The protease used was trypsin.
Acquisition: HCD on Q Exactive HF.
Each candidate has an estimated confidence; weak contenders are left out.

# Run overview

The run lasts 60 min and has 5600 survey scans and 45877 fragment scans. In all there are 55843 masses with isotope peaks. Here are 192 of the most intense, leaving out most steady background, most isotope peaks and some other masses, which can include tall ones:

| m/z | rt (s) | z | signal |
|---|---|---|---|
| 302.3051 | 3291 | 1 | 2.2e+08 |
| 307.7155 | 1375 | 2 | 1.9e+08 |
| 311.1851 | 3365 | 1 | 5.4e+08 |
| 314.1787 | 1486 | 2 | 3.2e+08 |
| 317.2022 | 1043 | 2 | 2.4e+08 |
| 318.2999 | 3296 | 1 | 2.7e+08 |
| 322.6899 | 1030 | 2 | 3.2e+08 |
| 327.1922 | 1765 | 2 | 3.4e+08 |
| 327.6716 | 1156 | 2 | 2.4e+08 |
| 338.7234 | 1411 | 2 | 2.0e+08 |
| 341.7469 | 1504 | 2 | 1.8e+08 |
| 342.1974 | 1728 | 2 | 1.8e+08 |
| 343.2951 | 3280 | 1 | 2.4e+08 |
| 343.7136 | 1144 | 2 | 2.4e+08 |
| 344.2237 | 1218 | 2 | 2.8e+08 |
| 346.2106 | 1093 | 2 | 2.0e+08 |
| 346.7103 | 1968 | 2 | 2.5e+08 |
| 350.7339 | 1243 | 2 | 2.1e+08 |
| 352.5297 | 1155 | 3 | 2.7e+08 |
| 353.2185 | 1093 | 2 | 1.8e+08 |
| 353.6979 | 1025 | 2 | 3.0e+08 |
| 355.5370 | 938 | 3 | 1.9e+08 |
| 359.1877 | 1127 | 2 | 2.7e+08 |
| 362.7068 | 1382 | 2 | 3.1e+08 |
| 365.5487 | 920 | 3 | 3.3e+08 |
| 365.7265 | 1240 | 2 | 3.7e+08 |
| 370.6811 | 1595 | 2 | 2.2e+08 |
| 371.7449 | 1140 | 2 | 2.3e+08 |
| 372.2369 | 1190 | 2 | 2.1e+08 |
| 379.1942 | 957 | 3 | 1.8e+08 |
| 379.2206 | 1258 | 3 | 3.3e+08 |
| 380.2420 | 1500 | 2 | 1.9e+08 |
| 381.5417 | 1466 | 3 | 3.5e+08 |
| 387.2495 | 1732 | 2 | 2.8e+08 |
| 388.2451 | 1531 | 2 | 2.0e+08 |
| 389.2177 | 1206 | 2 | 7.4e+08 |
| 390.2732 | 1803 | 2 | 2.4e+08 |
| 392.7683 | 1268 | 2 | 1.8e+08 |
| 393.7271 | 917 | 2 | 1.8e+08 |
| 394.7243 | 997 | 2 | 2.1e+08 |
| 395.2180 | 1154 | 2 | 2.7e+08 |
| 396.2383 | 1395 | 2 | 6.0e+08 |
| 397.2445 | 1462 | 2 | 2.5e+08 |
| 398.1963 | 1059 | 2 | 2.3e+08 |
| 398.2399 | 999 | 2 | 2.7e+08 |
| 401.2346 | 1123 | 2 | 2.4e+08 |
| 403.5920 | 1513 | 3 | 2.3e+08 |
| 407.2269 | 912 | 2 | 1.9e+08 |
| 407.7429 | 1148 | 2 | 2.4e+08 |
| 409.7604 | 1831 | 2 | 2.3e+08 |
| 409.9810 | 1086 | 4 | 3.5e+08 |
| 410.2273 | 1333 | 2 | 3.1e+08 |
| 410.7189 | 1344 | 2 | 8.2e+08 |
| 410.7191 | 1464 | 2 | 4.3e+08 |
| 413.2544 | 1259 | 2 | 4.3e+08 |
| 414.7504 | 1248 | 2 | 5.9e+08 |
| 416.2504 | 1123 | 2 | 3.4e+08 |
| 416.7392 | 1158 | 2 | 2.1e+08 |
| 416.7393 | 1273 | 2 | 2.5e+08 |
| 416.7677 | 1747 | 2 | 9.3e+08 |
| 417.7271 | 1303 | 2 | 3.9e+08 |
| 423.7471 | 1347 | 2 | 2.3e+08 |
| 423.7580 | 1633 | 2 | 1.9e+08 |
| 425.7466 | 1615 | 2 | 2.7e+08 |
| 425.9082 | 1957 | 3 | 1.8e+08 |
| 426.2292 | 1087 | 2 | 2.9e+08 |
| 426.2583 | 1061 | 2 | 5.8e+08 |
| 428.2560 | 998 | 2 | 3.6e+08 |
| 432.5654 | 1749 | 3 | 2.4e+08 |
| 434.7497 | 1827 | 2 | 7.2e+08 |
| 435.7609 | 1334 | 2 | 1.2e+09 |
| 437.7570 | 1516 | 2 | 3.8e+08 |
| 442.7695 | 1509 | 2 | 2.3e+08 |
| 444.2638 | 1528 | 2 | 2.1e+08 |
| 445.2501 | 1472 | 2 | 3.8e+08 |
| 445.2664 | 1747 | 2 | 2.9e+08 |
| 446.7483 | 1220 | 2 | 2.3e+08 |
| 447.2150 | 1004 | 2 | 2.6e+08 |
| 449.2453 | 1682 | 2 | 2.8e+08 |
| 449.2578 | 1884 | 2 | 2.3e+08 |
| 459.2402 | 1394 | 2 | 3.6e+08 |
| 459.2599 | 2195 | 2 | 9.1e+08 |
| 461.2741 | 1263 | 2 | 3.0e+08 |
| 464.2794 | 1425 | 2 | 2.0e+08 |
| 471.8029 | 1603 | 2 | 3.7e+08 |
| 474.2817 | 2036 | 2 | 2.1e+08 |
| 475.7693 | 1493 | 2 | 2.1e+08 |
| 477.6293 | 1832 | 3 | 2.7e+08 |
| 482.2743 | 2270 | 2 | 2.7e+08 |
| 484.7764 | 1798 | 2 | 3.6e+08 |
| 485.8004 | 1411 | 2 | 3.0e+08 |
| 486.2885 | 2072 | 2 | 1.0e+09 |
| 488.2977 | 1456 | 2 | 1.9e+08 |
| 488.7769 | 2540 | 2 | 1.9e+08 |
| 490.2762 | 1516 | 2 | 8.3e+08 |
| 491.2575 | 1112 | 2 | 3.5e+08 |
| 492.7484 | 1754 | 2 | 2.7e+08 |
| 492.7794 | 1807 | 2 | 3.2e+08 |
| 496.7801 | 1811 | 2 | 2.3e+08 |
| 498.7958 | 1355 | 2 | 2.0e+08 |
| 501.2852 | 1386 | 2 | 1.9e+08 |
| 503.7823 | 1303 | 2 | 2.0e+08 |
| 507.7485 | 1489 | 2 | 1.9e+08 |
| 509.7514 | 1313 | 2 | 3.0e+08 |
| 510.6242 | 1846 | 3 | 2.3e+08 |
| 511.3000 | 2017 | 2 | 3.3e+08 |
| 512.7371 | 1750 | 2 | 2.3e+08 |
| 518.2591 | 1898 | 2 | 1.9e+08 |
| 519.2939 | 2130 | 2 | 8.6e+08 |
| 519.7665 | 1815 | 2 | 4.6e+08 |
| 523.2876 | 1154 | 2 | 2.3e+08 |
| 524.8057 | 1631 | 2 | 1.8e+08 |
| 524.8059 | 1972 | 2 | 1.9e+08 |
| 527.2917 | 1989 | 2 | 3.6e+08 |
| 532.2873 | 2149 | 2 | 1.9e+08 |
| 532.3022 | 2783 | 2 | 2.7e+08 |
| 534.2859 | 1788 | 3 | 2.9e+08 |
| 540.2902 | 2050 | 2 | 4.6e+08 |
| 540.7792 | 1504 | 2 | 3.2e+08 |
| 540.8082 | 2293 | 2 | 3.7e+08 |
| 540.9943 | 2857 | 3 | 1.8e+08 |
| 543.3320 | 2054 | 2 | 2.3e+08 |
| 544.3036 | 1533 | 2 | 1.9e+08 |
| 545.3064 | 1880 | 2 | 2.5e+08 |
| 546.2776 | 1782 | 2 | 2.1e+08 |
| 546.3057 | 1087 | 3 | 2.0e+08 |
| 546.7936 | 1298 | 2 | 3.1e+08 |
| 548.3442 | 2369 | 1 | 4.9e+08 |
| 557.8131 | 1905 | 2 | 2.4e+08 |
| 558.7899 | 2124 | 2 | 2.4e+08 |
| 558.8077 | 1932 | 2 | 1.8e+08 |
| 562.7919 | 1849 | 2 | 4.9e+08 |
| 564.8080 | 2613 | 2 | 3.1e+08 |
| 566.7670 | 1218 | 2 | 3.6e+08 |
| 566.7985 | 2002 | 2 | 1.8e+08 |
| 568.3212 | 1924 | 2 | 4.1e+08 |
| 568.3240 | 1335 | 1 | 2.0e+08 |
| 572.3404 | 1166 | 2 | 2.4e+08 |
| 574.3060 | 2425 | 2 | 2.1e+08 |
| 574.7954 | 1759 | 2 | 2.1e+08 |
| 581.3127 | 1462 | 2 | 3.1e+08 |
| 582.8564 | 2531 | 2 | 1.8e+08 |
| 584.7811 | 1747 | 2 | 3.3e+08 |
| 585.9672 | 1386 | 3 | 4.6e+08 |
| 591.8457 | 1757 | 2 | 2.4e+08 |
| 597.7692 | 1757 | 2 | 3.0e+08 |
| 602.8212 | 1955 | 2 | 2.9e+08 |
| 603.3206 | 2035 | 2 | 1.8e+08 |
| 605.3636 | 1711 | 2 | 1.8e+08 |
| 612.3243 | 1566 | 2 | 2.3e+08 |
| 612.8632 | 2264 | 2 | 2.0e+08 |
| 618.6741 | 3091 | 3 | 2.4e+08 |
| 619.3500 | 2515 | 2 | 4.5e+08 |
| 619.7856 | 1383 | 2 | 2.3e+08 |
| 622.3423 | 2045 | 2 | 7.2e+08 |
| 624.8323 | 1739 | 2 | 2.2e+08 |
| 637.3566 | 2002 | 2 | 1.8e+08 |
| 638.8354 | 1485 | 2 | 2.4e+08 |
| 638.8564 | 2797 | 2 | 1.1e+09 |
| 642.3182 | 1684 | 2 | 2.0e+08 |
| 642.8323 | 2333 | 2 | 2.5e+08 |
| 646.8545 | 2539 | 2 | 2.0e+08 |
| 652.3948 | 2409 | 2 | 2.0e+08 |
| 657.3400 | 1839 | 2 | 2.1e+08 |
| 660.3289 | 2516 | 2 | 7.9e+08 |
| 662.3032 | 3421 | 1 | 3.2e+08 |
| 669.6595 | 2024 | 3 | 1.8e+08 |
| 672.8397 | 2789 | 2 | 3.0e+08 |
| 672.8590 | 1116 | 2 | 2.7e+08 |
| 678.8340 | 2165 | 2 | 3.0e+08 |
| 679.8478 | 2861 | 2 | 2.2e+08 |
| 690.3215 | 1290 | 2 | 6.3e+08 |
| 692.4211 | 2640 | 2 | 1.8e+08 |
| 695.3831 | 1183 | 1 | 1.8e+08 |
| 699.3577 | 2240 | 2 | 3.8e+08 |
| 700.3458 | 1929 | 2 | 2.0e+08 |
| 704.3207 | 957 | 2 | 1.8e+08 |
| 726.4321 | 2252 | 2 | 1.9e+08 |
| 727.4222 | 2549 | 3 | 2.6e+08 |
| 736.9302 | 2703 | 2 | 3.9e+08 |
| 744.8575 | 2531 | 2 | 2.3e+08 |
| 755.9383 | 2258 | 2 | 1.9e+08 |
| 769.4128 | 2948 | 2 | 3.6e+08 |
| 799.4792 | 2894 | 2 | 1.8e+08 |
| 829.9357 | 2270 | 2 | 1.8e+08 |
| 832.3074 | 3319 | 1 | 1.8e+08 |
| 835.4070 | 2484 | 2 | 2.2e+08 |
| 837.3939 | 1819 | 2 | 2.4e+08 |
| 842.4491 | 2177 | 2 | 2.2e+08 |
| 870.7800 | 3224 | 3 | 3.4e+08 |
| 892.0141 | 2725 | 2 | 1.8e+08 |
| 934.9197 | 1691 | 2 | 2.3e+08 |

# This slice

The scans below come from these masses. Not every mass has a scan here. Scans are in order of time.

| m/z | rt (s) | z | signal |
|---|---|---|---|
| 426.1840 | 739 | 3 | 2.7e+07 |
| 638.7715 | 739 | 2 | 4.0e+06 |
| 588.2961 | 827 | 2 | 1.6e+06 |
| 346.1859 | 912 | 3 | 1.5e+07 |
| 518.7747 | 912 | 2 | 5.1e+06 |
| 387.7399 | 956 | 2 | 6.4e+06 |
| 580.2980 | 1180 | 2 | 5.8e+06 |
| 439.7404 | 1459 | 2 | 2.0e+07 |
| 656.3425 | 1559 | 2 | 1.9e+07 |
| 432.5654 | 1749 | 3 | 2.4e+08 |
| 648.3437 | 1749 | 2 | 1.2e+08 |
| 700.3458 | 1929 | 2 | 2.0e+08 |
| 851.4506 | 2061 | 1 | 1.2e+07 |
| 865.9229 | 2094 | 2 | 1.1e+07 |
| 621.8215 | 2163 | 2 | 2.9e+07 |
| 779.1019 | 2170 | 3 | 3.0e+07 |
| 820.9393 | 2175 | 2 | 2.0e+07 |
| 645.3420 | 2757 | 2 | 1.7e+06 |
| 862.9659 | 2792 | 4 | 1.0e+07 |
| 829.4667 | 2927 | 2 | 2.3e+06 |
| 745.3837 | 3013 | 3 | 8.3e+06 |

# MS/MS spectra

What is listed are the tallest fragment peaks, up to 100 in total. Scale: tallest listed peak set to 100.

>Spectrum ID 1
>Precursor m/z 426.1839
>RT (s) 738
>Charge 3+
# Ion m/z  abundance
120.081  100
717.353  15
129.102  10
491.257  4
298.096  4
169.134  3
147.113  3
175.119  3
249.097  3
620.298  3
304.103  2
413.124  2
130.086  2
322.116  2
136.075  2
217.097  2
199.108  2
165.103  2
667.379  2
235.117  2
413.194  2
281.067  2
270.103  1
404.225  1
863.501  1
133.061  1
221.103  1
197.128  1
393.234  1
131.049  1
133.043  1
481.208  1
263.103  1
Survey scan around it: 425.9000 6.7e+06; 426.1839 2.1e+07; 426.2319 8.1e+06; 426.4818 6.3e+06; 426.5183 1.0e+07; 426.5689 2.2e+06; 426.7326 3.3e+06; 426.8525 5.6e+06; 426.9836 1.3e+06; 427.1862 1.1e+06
Sequence: FDC[Carbamidomethyl]HPESGATR [very strong]
Assigned peaks:
| m/z | ion |
|---|---|
| 120.08 | immonium F |
| 717.35 | y7 |
| 491.26 | y5 |
| 298.10 | int(C[Carbamidomethyl]H) |
| 175.12 | y1 |
| 620.30 | y6 |
| 413.12 | int(DC[Carbamidomethyl]H) |
| 165.10 | y3-H2O²⁺ |
| 235.12 | int(HP) |
| 270.10 | int(C[Carbamidomethyl]H-CO) |
| 404.23 | y4 |
| 133.04 | immonium C(cam) |
| 263.10 | b2 |

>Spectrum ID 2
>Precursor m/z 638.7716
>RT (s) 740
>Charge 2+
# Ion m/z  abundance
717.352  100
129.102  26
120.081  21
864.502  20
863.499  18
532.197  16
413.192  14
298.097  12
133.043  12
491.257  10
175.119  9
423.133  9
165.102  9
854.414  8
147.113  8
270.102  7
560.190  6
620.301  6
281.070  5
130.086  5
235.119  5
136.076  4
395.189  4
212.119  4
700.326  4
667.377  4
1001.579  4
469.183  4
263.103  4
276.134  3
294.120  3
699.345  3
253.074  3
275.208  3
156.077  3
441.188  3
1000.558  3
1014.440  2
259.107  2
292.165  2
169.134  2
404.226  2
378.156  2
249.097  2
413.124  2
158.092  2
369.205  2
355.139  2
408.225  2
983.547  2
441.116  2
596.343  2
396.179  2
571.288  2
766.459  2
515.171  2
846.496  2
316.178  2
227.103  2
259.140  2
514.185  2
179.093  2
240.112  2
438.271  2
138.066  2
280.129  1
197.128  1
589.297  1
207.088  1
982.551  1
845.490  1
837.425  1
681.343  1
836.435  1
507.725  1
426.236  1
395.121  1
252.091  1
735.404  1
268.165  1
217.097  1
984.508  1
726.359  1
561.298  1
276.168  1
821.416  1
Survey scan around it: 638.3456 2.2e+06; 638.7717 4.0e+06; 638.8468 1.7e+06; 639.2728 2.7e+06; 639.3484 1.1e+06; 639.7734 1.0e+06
The same neutral mass as scan 1, at another charge and at about the same time. Recurring here: scan 1's b2, y1, y4, y5, y6 and y7.
Sequence: FDC[Carbamidomethyl]HPESGATR [very strong]
Assigned peaks:
| m/z | ion |
|---|---|
| 717.35 | y7 |
| 120.08 | immonium F |
| 532.20 | a4 |
| 298.10 | int(C[Carbamidomethyl]H) |
| 133.04 | immonium C(cam) |
| 491.26 | y5 |
| 175.12 | y1 |
| 423.13 | b3 |
| 854.41 | y8 |
| 270.10 | int(C[Carbamidomethyl]H-CO) |
| 560.19 | b4 |
| 620.30 | y6 |
| 235.12 | int(HP) |
| 700.33 | y7-NH3 |
| 263.10 | b2 |
| 699.35 | y7-H2O |
| 1014.44 | y9 |
| 404.23 | y4 |
| 413.12 | int(DC[Carbamidomethyl]H) |
| 158.09 | y1-NH3 |
| 227.10 | int(PE) |
| 259.14 | y2-NH3 |
| 507.73 | y9²⁺ |
| 276.17 | y2 |
Probable co-eluting peptide: FQHPVAGTYKK [z=2] - y1 147.11, y2 275.21, b2 276.13, b3 413.19, y3 438.27, y5 596.34, y6 667.38, y8 863.50, y9 1000.56

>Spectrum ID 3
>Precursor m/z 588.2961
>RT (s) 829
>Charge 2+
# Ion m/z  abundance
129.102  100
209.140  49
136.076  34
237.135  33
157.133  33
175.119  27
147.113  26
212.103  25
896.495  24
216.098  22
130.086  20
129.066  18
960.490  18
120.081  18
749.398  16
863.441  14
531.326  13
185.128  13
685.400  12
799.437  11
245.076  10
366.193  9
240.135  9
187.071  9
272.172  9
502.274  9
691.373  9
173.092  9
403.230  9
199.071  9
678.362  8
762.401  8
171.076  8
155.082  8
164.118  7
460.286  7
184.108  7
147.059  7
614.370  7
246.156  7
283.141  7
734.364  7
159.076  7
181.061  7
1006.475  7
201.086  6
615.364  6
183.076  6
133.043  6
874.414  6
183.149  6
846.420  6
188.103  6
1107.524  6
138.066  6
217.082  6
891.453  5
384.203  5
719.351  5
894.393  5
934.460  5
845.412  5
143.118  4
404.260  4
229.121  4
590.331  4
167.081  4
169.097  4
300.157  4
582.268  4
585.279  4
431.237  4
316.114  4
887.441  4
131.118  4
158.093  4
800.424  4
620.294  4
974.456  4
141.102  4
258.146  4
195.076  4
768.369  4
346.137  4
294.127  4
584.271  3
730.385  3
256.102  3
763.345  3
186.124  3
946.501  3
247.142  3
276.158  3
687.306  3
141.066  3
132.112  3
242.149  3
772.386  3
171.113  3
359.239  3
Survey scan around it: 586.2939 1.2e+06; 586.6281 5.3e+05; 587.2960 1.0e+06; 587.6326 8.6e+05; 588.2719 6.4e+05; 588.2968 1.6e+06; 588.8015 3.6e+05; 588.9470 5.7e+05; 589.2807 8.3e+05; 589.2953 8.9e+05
Sequence: TNPNAM[Oxidation]ATIAR [very strong]
Assigned peaks:
| m/z | ion |
|---|---|
| 175.12 | y1 |
| 896.50 | y9-CH4SO |
| 216.10 | b2 |
| 960.49 | y9 |
| 749.40 | y7 |
| 863.44 | y8 |
| 531.33 | y5 |
| 685.40 | y7-CH4SO |
| 799.44 | y8-CH4SO |
| 199.07 | b2-NH3 |
| 678.36 | y6 |
| 460.29 | y4 |
| 246.16 | y2 |
| 846.42 | y8-NH3 |
| 188.10 | a2 |
| 158.09 | y1-NH3 |
| 359.24 | y3 |

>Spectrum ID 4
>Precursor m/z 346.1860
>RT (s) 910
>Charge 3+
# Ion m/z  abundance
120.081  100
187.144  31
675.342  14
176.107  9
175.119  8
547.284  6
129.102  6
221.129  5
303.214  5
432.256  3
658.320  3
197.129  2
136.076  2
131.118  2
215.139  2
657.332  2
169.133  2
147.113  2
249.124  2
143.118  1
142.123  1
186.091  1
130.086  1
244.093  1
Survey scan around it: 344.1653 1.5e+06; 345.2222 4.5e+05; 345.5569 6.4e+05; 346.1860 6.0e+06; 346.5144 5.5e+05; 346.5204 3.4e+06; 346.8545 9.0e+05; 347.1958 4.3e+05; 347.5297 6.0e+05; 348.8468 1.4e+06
Sequence: FTIQDEKR [very strong]
Assigned peaks:
| m/z | ion |
|---|---|
| 120.08 | immonium F |
| 187.14 | int(TI-CO) |
| 675.34 | y5 |
| 175.12 | y1 |
| 547.28 | y4 |
| 221.13 | a2 |
| 303.21 | y2 |
| 432.26 | y3 |
| 658.32 | y5-NH3 |
| 197.13 | int(TI-H2O) |
| 215.14 | int(TI) |
| 657.33 | y5-H2O |
| 249.12 | b2 |
| 244.09 | int(QD) |

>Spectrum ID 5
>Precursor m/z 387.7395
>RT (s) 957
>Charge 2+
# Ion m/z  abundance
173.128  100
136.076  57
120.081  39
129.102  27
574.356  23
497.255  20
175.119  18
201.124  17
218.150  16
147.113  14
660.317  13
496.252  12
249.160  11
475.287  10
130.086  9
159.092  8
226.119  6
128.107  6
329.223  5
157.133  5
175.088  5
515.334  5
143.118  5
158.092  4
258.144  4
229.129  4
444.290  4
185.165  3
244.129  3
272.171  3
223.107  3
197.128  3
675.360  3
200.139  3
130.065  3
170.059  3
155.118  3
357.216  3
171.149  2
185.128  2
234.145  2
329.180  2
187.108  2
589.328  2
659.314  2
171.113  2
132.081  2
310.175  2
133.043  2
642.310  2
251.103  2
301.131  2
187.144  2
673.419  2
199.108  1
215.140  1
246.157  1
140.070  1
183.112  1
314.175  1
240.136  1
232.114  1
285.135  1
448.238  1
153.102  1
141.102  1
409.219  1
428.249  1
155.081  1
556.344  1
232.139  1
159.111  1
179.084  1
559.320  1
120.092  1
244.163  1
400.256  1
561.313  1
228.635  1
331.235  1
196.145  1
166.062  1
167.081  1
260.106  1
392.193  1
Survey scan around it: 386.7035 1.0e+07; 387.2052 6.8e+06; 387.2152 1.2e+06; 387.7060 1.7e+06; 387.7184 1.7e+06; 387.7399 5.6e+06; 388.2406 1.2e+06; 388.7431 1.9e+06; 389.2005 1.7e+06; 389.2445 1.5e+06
Sequence: TVVSGIAK [strong]
Assigned peaks:
| m/z | ion |
|---|---|
| 173.13 | a2 |
| 129.10 | y1-H2O |
| 574.36 | y6 |
| 201.12 | b2 |
| 218.15 | y2 |
| 147.11 | y1 |
| 475.29 | y5 |
| 130.09 | y1-NH3 |
| 226.12 | int(VSG-H2O) |
| 258.14 | int(SGI) |
| 244.13 | int(VSG) |
| 200.14 | y2-H2O |
| 357.22 | int(VSGI) |
| 329.18 | int(SGIA) |
| 673.42 | y7 |
| 183.11 | b2-H2O |
| 240.14 | int(SGI-H2O) |
| 556.34 | y6-H2O |
| 331.24 | y3 |

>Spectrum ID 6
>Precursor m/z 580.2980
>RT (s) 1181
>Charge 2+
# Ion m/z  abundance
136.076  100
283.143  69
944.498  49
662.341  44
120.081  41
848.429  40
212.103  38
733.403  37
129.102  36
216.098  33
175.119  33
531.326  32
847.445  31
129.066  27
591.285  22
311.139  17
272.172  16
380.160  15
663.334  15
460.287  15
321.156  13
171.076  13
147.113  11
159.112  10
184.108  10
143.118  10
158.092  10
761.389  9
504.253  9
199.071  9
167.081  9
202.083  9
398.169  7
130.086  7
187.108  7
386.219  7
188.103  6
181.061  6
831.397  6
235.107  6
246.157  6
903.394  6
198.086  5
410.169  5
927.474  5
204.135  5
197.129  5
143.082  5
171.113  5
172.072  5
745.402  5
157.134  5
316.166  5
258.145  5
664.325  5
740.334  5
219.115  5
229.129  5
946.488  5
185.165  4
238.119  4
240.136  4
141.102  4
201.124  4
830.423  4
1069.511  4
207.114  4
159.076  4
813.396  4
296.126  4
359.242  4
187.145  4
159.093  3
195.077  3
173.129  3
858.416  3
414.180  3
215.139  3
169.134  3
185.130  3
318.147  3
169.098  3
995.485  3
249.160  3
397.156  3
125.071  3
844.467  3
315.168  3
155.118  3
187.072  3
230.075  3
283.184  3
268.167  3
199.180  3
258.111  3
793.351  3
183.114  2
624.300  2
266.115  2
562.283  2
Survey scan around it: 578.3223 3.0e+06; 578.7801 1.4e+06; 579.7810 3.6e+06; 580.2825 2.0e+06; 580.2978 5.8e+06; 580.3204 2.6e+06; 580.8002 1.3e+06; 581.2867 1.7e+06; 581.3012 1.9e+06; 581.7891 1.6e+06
Compared with scan 3, the neutral mass is about 16.00 Da lighter. Recurring here: that scan's b2, y1, y2, y3, y4 and y5. Moved by the same mass: scan 3's y7 to 733.40, y8 to 847.45, y9 to 944.50.
Sequence: TNPNAMATIAR [very strong]
Assigned peaks:
| m/z | ion |
|---|---|
| 944.50 | y9 |
| 733.40 | y7 |
| 216.10 | b2 |
| 175.12 | y1 |
| 531.33 | y5 |
| 847.45 | y8 |
| 460.29 | y4 |
| 158.09 | y1-NH3 |
| 199.07 | b2-NH3 |
| 188.10 | a2 |
| 246.16 | y2 |
| 198.09 | b2-H2O |
| 410.17 | b4-NH3 |
| 927.47 | y9-NH3 |
| 229.13 | y2-NH3 |
| 830.42 | y8-NH3 |
| 296.13 | b3-NH3 |
| 359.24 | y3 |
| 414.18 | int(PNAM) |
Probable co-eluting peptide: YFSVASGGGTGR [z=2] - b2 311.14, b3 398.17, y6 504.25, y7 591.29, y9 761.39, y11 995.49

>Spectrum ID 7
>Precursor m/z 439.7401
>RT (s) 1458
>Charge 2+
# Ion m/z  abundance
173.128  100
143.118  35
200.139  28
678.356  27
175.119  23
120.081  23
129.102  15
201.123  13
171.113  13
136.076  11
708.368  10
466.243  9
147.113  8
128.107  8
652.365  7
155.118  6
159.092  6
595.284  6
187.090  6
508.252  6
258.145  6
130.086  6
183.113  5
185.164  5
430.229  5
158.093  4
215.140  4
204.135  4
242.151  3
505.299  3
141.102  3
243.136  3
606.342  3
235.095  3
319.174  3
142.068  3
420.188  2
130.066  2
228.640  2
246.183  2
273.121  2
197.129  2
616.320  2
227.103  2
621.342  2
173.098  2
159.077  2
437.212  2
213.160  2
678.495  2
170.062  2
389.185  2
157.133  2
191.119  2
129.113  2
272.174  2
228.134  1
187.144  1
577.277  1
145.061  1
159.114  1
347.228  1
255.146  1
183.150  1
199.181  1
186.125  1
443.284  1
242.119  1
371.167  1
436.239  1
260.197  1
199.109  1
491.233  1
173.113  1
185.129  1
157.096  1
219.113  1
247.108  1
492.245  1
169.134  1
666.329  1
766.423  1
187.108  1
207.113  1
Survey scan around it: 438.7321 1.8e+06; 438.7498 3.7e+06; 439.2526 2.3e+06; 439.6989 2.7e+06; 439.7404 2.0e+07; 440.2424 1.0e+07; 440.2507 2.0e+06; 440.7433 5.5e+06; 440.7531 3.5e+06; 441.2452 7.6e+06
Sequence: TVGIAFDR [very strong]
Assigned peaks:
| m/z | ion |
|---|---|
| 173.13 | a2 |
| 143.12 | int(GI-CO) |
| 678.36 | y6 |
| 175.12 | y1 |
| 120.08 | immonium F |
| 129.10 | int(VG-CO) |
| 201.12 | b2 |
| 171.11 | int(GI) |
| 508.25 | y4 |
| 258.15 | b3 |
| 183.11 | b2-H2O |
| 158.09 | y1-NH3 |
| 242.15 | int(GIA) |
| 420.19 | y3-NH3 |
| 273.12 | y2-NH3 |
| 621.34 | y5 |
| 437.21 | y3 |
| 157.13 | int(IA-CO) |
| 191.12 | int(AF-CO) |
| 129.11 | immonium R |
| 491.23 | y4-NH3 |
| 185.13 | int(IA) |
| 157.10 | int(VG) |
| 219.11 | int(AF) |

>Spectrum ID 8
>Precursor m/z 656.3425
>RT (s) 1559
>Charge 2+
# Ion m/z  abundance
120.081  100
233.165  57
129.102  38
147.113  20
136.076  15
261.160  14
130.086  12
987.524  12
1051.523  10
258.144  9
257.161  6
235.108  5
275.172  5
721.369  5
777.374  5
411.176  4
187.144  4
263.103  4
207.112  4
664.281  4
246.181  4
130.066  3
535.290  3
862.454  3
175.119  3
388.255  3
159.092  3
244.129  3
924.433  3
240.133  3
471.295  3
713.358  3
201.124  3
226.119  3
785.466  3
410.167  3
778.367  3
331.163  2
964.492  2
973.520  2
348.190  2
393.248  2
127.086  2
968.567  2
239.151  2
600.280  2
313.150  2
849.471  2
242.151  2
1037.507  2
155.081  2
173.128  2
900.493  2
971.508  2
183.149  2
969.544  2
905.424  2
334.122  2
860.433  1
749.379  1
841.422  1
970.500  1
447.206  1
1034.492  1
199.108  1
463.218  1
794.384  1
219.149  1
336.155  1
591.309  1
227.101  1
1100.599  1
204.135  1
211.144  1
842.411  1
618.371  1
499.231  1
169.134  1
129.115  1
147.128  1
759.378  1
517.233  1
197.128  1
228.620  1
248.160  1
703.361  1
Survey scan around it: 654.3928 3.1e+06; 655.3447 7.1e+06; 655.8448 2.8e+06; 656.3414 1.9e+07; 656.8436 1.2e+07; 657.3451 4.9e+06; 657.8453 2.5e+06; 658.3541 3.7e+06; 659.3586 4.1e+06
Sequence: FLSDKWM[Oxidation]IQK [very strong]
Assigned peaks:
| m/z | ion |
|---|---|
| 120.08 | immonium F |
| 233.17 | a2 |
| 129.10 | y1-H2O |
| 147.11 | y1 |
| 261.16 | b2 |
| 130.09 | y1-NH3 |
| 987.52 | y8-CH4SO |
| 1051.52 | y8 |
| 258.14 | y2-NH3 |
| 257.16 | y2-H2O |
| 275.17 | y2 |
| 721.37 | y5 |
| 535.29 | y4 |
| 388.26 | y3 |
| 159.09 | immonium W |
| 244.13 | int(DK) |
| 924.43 | b7 |
| 471.30 | y4-CH4SO |
| 201.12 | int(LS) |
| 785.47 | y6-CH4SO |
| 331.16 | int(SDK) |
| 964.49 | y7 |
| 348.19 | b3 |
| 313.15 | int(SDK-H2O) |
| 849.47 | y6 |
| 242.15 | int(IQ) |
| 1037.51 | b8 |
| 173.13 | int(LS-CO) |
| 900.49 | y7-CH4SO |
| 334.12 | int(WM[Oxidation]) |
| 860.43 | b7-CH4SO |
| 447.21 | int(WM[Oxidation]I) |
| 1034.49 | y8-NH3 |
| 463.22 | b4 |
| 591.31 | b5 |
| 759.38 | b6-H2O |

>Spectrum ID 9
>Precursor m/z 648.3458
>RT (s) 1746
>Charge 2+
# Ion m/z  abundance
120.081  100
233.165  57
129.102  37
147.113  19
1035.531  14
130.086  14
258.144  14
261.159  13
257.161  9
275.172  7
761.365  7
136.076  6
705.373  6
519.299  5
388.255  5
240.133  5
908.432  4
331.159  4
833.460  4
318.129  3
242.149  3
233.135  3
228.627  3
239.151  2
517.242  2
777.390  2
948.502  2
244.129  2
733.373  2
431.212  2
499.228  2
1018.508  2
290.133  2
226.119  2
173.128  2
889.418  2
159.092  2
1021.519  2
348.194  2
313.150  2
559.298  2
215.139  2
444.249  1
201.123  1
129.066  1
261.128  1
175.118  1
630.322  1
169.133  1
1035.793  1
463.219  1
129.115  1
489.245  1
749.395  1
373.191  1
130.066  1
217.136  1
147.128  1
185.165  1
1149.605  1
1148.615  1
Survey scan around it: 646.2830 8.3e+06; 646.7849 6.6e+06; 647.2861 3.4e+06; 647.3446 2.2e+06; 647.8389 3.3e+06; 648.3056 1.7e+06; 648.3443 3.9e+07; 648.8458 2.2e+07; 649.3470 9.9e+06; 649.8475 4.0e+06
Against scan 8, the neutral mass is about 15.99 Da lighter. The peaks in common include that scan's b2, b3, b4, y1, y2 and y3. Moved by the same mass: that scan's b7 to 908.43, b8 to 1021.52, y4 to 519.30, y5 to 705.37, y7 to 948.50.
Sequence: FLSDKWMIQK [very strong]
Assigned peaks:
| m/z | ion |
|---|---|
| 120.08 | immonium F |
| 233.17 | a2 |
| 129.10 | y1-H2O |
| 147.11 | y1 |
| 1035.53 | y8 |
| 130.09 | y1-NH3 |
| 258.14 | y2-NH3 |
| 261.16 | b2 |
| 257.16 | y2-H2O |
| 275.17 | y2 |
| 705.37 | y5 |
| 519.30 | y4 |
| 388.26 | y3 |
| 908.43 | b7 |
| 331.16 | int(SDK) |
| 318.13 | int(WM) |
| 242.15 | int(IQ) |
| 517.24 | int(SDKW) |
| 777.39 | b6 |
| 948.50 | y7 |
| 244.13 | int(DK) |
| 431.21 | int(WMI) |
| 1018.51 | y8-NH3 |
| 290.13 | int(WM-CO) |
| 173.13 | int(LS-CO) |
| 159.09 | immonium W |
| 1021.52 | b8 |
| 348.19 | b3 |
| 313.15 | int(SDK-H2O) |
| 444.25 | int(LSDK) |
| 201.12 | int(LS) |
| 463.22 | b4 |
| 749.40 | a6 |
| 373.19 | int(MIQ) |
| 1148.62 | y9 |

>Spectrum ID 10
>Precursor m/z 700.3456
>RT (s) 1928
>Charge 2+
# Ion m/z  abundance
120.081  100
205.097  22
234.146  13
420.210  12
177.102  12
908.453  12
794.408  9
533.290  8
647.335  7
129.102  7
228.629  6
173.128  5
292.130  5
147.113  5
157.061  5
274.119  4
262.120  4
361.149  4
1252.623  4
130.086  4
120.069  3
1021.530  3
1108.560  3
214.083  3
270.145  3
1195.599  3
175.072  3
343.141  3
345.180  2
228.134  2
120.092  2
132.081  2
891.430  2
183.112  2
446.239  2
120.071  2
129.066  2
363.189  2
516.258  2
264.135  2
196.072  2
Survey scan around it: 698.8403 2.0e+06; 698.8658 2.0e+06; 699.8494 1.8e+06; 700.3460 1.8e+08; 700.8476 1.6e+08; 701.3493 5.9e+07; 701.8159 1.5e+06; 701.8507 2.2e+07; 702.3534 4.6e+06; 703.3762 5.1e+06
Sequence: FGSSLNFNLGESK [very strong]
Assigned peaks:
| m/z | ion |
|---|---|
| 120.08 | immonium F |
| 205.10 | b2 |
| 234.15 | y2 |
| 420.21 | y4 |
| 177.10 | a2 |
| 908.45 | y8 |
| 794.41 | y7 |
| 533.29 | y5 |
| 647.34 | y6 |
| 129.10 | y1-H2O |
| 292.13 | b3 |
| 147.11 | y1 |
| 157.06 | int(SS-H2O) |
| 274.12 | b3-H2O |
| 262.12 | int(NF) |
| 361.15 | b4-H2O |
| 1252.62 | y12 |
| 130.09 | y1-NH3 |
| 1021.53 | y9 |
| 1108.56 | y10 |
| 1195.60 | y11 |
| 175.07 | int(SS) |
| 345.18 | y3-H2O |
| 228.13 | int(LN) |
| 891.43 | y8-NH3 |
| 363.19 | y3 |
| 264.14 | a3 |

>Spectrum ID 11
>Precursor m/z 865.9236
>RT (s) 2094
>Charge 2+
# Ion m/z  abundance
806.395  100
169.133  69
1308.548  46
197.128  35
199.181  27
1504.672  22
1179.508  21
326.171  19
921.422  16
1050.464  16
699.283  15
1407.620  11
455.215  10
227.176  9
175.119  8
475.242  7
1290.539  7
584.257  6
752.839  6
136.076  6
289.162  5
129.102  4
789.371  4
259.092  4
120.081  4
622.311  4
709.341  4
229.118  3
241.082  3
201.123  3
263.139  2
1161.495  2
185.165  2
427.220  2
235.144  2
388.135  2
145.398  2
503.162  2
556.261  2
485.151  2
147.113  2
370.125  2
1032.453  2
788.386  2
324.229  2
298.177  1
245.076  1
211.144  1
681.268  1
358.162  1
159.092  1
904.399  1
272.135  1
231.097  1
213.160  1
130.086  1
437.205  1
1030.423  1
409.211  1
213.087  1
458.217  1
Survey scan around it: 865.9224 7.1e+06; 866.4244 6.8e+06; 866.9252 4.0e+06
Sequence: IIPVEEEDPSFWNR [very strong]
Assigned peaks:
| m/z | ion |
|---|---|
| 806.40 | y6 |
| 169.13 | int(PV-CO) |
| 1308.55 | y10 |
| 197.13 | int(PV) |
| 199.18 | a2 |
| 1504.67 | y12 |
| 1179.51 | y9 |
| 326.17 | int(PVE) |
| 921.42 | y7 |
| 1050.46 | y8 |
| 699.28 | int(PVEEED) |
| 1407.62 | y11 |
| 455.22 | int(PVEE) |
| 227.18 | b2 |
| 175.12 | y1 |
| 475.24 | y3 |
| 1290.54 | y10-H2O |
| 584.26 | int(PVEEE) |
| 752.84 | y12²⁺ |
| 289.16 | y2 |
| 789.37 | y6-NH3 |
| 259.09 | int(EE) |
| 120.08 | immonium F |
| 622.31 | y4 |
| 709.34 | y5 |
| 229.12 | int(VE) |
| 241.08 | int(EE-H2O) |
| 201.12 | int(VE-CO) |
| 1161.50 | y9-H2O |
| 388.14 | int(EEE) |
| 503.16 | int(EEED) |
| 370.13 | int(EEE-H2O) |
| 1032.45 | y8-H2O |
| 788.39 | y6-H2O |
| 324.23 | b3 |
| 245.08 | int(ED) |
| 211.14 | int(IP) |
| 358.16 | int(VEE) |
| 159.09 | immonium W |
| 904.40 | y7-NH3 |
| 272.14 | y2-NH3 |
| 231.10 | int(EE-CO) |
| 213.09 | int(DP) |
| 458.22 | y3-NH3 |

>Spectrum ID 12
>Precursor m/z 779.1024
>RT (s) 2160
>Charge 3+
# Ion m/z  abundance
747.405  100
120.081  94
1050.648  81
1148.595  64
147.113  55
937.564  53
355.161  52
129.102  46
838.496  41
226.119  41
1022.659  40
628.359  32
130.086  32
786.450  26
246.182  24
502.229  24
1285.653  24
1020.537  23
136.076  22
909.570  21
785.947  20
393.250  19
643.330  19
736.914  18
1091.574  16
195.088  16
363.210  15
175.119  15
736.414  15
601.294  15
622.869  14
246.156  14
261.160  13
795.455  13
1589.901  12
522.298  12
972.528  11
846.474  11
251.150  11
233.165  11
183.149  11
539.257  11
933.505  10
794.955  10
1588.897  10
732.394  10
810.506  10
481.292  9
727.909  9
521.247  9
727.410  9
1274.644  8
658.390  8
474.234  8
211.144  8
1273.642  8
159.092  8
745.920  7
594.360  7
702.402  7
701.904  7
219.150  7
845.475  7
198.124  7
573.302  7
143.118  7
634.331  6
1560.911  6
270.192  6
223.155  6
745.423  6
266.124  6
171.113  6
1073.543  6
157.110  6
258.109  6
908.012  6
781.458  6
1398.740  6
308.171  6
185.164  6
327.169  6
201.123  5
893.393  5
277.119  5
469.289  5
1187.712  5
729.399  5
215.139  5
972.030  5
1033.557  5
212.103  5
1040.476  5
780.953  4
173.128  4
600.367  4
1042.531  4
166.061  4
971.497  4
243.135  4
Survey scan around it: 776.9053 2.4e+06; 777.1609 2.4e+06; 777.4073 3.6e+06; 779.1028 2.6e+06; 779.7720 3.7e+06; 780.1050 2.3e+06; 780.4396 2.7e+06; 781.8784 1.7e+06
Sequence: RLPNFPIVLHGASSVPQEFVK [very strong]
Assigned peaks:
| m/z | ion |
|---|---|
| 747.41 | y6 |
| 120.08 | immonium F |
| 1050.65 | b9 |
| 1148.60 | y11 |
| 147.11 | y1 |
| 937.56 | b8 |
| 355.16 | int(PQE) |
| 129.10 | y1-H2O |
| 838.50 | b7 |
| 226.12 | int(PQ) |
| 1022.66 | a9 |
| 628.36 | b5 |
| 130.09 | y1-NH3 |
| 786.45 | b15-H2O²⁺ iso1 |
| 246.18 | y2 |
| 502.23 | int(PQEF) |
| 1285.65 | y12 |
| 1020.54 | y9 |
| 909.57 | a8 |
| 785.95 | b15-H2O²⁺ |
| 393.25 | y3 |
| 643.33 | y12²⁺ |
| 736.91 | b14-NH3²⁺ |
| 1091.57 | y10 |
| 195.09 | int(HG) |
| 363.21 | b6²⁺ |
| 175.12 | b3-H2O²⁺ |
| 736.41 | b14-H2O²⁺ |
| 622.87 | b11²⁺ |
| 795.46 | b15²⁺ iso1 |
| 1589.90 | b15 iso1 |
| 522.30 | y4 |
| 972.53 | b18²⁺ iso1 |
| 846.47 | y7 |
| 251.15 | int(LH) |
| 183.15 | int(LP-CO) |
| 933.51 | y8 |
| 794.96 | b15²⁺ |
| 1588.90 | b15 |
| 810.51 | a7 |
| 481.29 | b4 |
| 658.39 | b12²⁺ |
| 211.14 | int(LP) |
| 745.92 | b14²⁺ iso1 |
| 594.36 | b10²⁺ |
| 702.40 | b13²⁺ iso1 |
| 701.90 | b13²⁺ |
| 845.48 | y16-H2O²⁺ |
| 198.12 | int(PQ-CO) |
| 634.33 | y12-H2O²⁺ |
| 1560.91 | a15 |
| 270.19 | b2 |
| 223.16 | int(LH-CO) |
| 745.42 | b14²⁺ |
| 266.12 | int(HGA) |
| 258.11 | int(QE) |
| 1398.74 | y13 |
| 308.17 | int(LHG) |
| 277.12 | int(EF) |
| 469.29 | b8²⁺ |
| 1187.71 | b10 |
| 729.40 | y6-H2O |
| 972.03 | b18²⁺ |
| 1033.56 | y19²⁺ |
| 212.10 | int(PN) |
| 600.37 | a5 |

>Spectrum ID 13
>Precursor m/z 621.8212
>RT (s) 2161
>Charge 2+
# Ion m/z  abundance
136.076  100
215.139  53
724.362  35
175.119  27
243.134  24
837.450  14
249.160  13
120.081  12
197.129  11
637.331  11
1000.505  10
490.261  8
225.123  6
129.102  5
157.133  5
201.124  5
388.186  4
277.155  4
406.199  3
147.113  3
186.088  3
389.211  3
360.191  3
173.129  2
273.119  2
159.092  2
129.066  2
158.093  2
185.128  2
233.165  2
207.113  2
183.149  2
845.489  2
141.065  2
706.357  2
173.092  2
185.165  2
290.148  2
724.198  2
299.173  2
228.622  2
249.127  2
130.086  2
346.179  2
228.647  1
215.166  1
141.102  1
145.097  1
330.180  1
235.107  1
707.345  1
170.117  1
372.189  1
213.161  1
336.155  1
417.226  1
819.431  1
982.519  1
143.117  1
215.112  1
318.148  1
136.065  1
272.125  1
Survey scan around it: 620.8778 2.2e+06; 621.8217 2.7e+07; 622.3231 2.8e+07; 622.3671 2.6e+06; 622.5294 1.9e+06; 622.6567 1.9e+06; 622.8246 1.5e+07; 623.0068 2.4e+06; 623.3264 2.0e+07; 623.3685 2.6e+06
Sequence: ELYLSFTVDR [very strong]
Assigned peaks:
| m/z | ion |
|---|---|
| 136.08 | immonium Y |
| 215.14 | a2 |
| 724.36 | y6 |
| 175.12 | y1 |
| 243.13 | b2 |
| 837.45 | y7 |
| 249.16 | int(LY-CO) |
| 120.08 | immonium F |
| 637.33 | y5 |
| 1000.51 | y8 |
| 490.26 | y4 |
| 225.12 | b2-H2O |
| 201.12 | int(LS) |
| 388.19 | b3-H2O |
| 277.16 | int(LY) |
| 406.20 | b3 |
| 389.21 | y3 |
| 173.13 | int(LS-CO) |
| 273.12 | y2-NH3 |
| 158.09 | y1-NH3 |
| 207.11 | int(SF-CO) |
| 706.36 | y6-H2O |
| 290.15 | y2 |
| 235.11 | int(SF) |
| 707.35 | y6-NH3 |
| 372.19 | y3-NH3 |
| 336.16 | int(SFT) |
| 819.43 | y7-H2O |

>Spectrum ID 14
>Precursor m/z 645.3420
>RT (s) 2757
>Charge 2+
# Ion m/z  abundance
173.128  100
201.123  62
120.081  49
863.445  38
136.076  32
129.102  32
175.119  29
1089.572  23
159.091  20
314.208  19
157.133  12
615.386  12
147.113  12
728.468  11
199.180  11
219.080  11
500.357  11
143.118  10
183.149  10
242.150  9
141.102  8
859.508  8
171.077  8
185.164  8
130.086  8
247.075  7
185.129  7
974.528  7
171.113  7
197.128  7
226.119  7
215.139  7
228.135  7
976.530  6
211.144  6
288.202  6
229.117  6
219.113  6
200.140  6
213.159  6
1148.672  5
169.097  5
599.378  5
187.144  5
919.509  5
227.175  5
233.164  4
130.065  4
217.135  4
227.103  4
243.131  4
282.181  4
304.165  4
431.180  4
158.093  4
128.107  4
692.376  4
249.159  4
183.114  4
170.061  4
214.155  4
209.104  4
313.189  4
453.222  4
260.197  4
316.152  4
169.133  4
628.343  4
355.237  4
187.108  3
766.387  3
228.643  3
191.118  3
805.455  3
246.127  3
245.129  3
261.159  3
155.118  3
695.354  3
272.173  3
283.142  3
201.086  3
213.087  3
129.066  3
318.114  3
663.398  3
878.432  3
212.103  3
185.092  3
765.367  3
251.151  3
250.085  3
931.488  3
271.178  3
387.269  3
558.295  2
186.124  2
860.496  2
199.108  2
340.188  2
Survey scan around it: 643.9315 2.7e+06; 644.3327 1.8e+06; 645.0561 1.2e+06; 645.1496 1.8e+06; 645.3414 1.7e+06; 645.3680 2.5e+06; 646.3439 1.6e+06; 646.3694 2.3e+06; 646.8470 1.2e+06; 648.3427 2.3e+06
Sequence: SLDDMIDLVIR [very strong]
Assigned peaks:
| m/z | ion |
|---|---|
| 173.13 | a2 |
| 201.12 | b2 |
| 175.12 | y1 |
| 1089.57 | y9 |
| 615.39 | y5 |
| 728.47 | y6 |
| 500.36 | y4 |
| 859.51 | y7 |
| 974.53 | y8 |
| 288.20 | y2 |
| 431.18 | b4 |
| 158.09 | y1-NH3 |
| 183.11 | b2-H2O |
| 316.15 | b3 |
| 271.18 | y2-NH3 |
| 387.27 | y3 |

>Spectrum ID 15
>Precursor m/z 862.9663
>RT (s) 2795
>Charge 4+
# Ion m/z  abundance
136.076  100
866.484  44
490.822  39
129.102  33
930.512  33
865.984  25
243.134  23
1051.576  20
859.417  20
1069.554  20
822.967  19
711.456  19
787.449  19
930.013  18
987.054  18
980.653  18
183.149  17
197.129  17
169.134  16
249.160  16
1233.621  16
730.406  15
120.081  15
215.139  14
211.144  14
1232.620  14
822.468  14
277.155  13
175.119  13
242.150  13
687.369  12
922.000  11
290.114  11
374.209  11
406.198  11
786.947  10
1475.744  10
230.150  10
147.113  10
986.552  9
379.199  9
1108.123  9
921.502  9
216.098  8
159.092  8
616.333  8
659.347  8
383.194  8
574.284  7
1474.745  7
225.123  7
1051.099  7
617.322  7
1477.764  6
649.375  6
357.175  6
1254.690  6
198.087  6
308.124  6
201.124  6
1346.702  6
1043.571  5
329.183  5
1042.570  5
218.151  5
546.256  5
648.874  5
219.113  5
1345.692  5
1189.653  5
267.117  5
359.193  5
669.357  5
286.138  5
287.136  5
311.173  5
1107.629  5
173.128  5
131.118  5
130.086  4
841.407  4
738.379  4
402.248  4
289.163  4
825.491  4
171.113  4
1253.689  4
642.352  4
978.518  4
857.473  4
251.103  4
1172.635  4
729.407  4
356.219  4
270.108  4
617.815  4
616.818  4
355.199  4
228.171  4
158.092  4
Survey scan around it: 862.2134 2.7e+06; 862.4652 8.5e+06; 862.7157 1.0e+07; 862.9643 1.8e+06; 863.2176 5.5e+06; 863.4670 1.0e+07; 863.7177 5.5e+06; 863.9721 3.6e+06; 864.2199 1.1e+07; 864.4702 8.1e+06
Sequence: TKEAGSIGDPLYLEIQSALYNSDIRPVIIGGR picked at isotope +3 [very strong]
Assigned peaks:
| m/z | ion |
|---|---|
| 136.08 | immonium Y |
| 866.48 | y16²⁺ iso1 |
| 490.82 | y9²⁺ |
| 930.51 | y17²⁺ iso1 |
| 865.98 | y16²⁺ |
| 243.13 | int(LE) |
| 859.42 | b9 |
| 1069.55 | b11 |
| 822.97 | y15²⁺ iso1 |
| 711.46 | y7 |
| 787.45 | y14²⁺ iso1 |
| 930.01 | y17²⁺ |
| 987.05 | y18²⁺ iso1 |
| 183.15 | int(PL-CO) |
| 197.13 | int(PV) |
| 169.13 | int(PV-CO) |
| 249.16 | int(LY-CO) |
| 1233.62 | b12 iso1 |
| 730.41 | y13²⁺ |
| 215.14 | int(LE-CO) |
| 211.14 | int(PL) |
| 1232.62 | b12 |
| 822.47 | y15²⁺ |
| 277.16 | int(LY) |
| 175.12 | y1 |
| 242.15 | int(IQ) |
| 687.37 | b7 |
| 922.00 | y17-NH3²⁺ iso1 |
| 374.21 | int(PLY) |
| 406.20 | int(YLE) |
| 786.95 | y14²⁺ |
| 1475.74 | b14 iso1 |
| 230.15 | b2 |
| 986.55 | y18²⁺ |
| 921.50 | y17-NH3²⁺ |
| 216.10 | int(QS) |
| 616.33 | int(PLYLE) |
| 383.19 | int(IGDP) |
| 574.28 | b6 |
| 1474.75 | b14 |
| 225.12 | int(LE-H2O) |
| 617.32 | b12²⁺ iso1 |
| 649.38 | y12²⁺ iso1 |
| 198.09 | int(QS-H2O) |
| 201.12 | int(SI) |
| 1346.70 | b13 iso1 |
| 329.18 | int(KEA) |
| 1042.57 | y19-NH3²⁺ |
| 648.87 | y12²⁺ |
| 1345.69 | b13 |
| 359.19 | b3 |
| 669.36 | b7-H2O |
| 286.14 | int(IGD) |
| 287.14 | int(QSA) |
| 311.17 | int(KEA-H2O) |
| 173.13 | int(SI-CO) |
| 841.41 | b9-H2O |
| 402.25 | y4 |
| 289.16 | y3 |
| 171.11 | int(IG) |
| 857.47 | y16-NH3²⁺ |
| 356.22 | int(LEI) |
| 270.11 | int(GDP) |
| 616.82 | b12²⁺ |
| 158.09 | y1-NH3 |

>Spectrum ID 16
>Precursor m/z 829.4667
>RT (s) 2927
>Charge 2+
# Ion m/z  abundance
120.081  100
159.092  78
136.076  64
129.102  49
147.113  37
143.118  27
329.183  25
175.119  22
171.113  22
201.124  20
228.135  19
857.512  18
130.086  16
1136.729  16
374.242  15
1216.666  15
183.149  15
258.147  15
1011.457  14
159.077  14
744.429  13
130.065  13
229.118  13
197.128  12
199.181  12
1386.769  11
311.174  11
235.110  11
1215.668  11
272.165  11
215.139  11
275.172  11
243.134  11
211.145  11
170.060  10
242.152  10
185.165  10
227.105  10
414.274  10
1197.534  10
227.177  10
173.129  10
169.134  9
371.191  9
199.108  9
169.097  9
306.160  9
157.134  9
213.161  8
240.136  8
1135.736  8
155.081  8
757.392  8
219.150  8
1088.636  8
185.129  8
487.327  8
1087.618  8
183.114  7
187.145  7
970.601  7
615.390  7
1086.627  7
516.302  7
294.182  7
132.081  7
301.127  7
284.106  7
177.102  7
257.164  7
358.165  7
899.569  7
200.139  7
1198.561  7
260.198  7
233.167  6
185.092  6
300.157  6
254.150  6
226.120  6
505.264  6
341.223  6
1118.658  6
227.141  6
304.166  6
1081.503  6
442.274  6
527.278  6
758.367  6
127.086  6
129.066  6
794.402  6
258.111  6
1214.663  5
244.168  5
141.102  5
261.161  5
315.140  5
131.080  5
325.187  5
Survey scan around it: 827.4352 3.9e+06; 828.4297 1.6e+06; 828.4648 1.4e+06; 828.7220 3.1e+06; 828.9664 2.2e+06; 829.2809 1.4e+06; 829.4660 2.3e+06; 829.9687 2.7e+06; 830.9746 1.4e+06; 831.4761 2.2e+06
Sequence: TGIGIEDILEQIVQK picked at isotope +2 [very strong]
Assigned peaks:
| m/z | ion |
|---|---|
| 129.10 | y1-H2O |
| 147.11 | y1 |
| 329.18 | b4 |
| 857.51 | y7 |
| 130.09 | y1-NH3 |
| 374.24 | y3 |
| 1216.67 | y10 iso2 |
| 258.15 | y2-NH3 |
| 159.08 | b2 |
| 744.43 | y6 |
| 311.17 | b4-H2O |
| 1215.67 | y10 iso1 |
| 272.17 | b3 |
| 275.17 | y2 |
| 414.27 | a5 |
| 487.33 | y4 |
| 970.60 | y8 |
| 615.39 | y5 |
| 257.16 | y2-H2O |
| 254.15 | b3-H2O |
| 442.27 | b5 |
| 1214.66 | y10 |
| 244.17 | a3 |
| 131.08 | a2 |

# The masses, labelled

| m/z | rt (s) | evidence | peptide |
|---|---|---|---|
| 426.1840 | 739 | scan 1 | FDC[Carbamidomethyl]HPESGATR |
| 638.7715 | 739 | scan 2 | FDC[Carbamidomethyl]HPESGATR |
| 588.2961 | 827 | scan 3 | TNPNAM[Oxidation]ATIAR |
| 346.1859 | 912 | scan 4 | FTIQDEKR |
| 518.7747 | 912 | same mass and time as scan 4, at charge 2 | FTIQDEKR |
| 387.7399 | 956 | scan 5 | TVVSGIAK |
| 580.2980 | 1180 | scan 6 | TNPNAMATIAR |
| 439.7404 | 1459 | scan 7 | TVGIAFDR |
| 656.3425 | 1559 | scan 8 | FLSDKWM[Oxidation]IQK |
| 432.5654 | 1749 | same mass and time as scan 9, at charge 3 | FLSDKWMIQK |
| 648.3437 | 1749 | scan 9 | FLSDKWMIQK |
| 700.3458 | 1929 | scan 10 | FGSSLNFNLGESK |
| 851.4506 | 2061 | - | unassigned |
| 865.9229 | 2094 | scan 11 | IIPVEEEDPSFWNR |
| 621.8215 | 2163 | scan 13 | ELYLSFTVDR |
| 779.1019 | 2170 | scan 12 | RLPNFPIVLHGASSVPQEFVK |
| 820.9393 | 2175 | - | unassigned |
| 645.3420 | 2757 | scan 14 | SLDDMIDLVIR |
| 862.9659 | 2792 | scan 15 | TKEAGSIGDPLYLEIQSALYNSDIRPVIIGGR picked at isotope +3 |
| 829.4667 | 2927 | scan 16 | TGIGIEDILEQIVQK picked at isotope +2 |
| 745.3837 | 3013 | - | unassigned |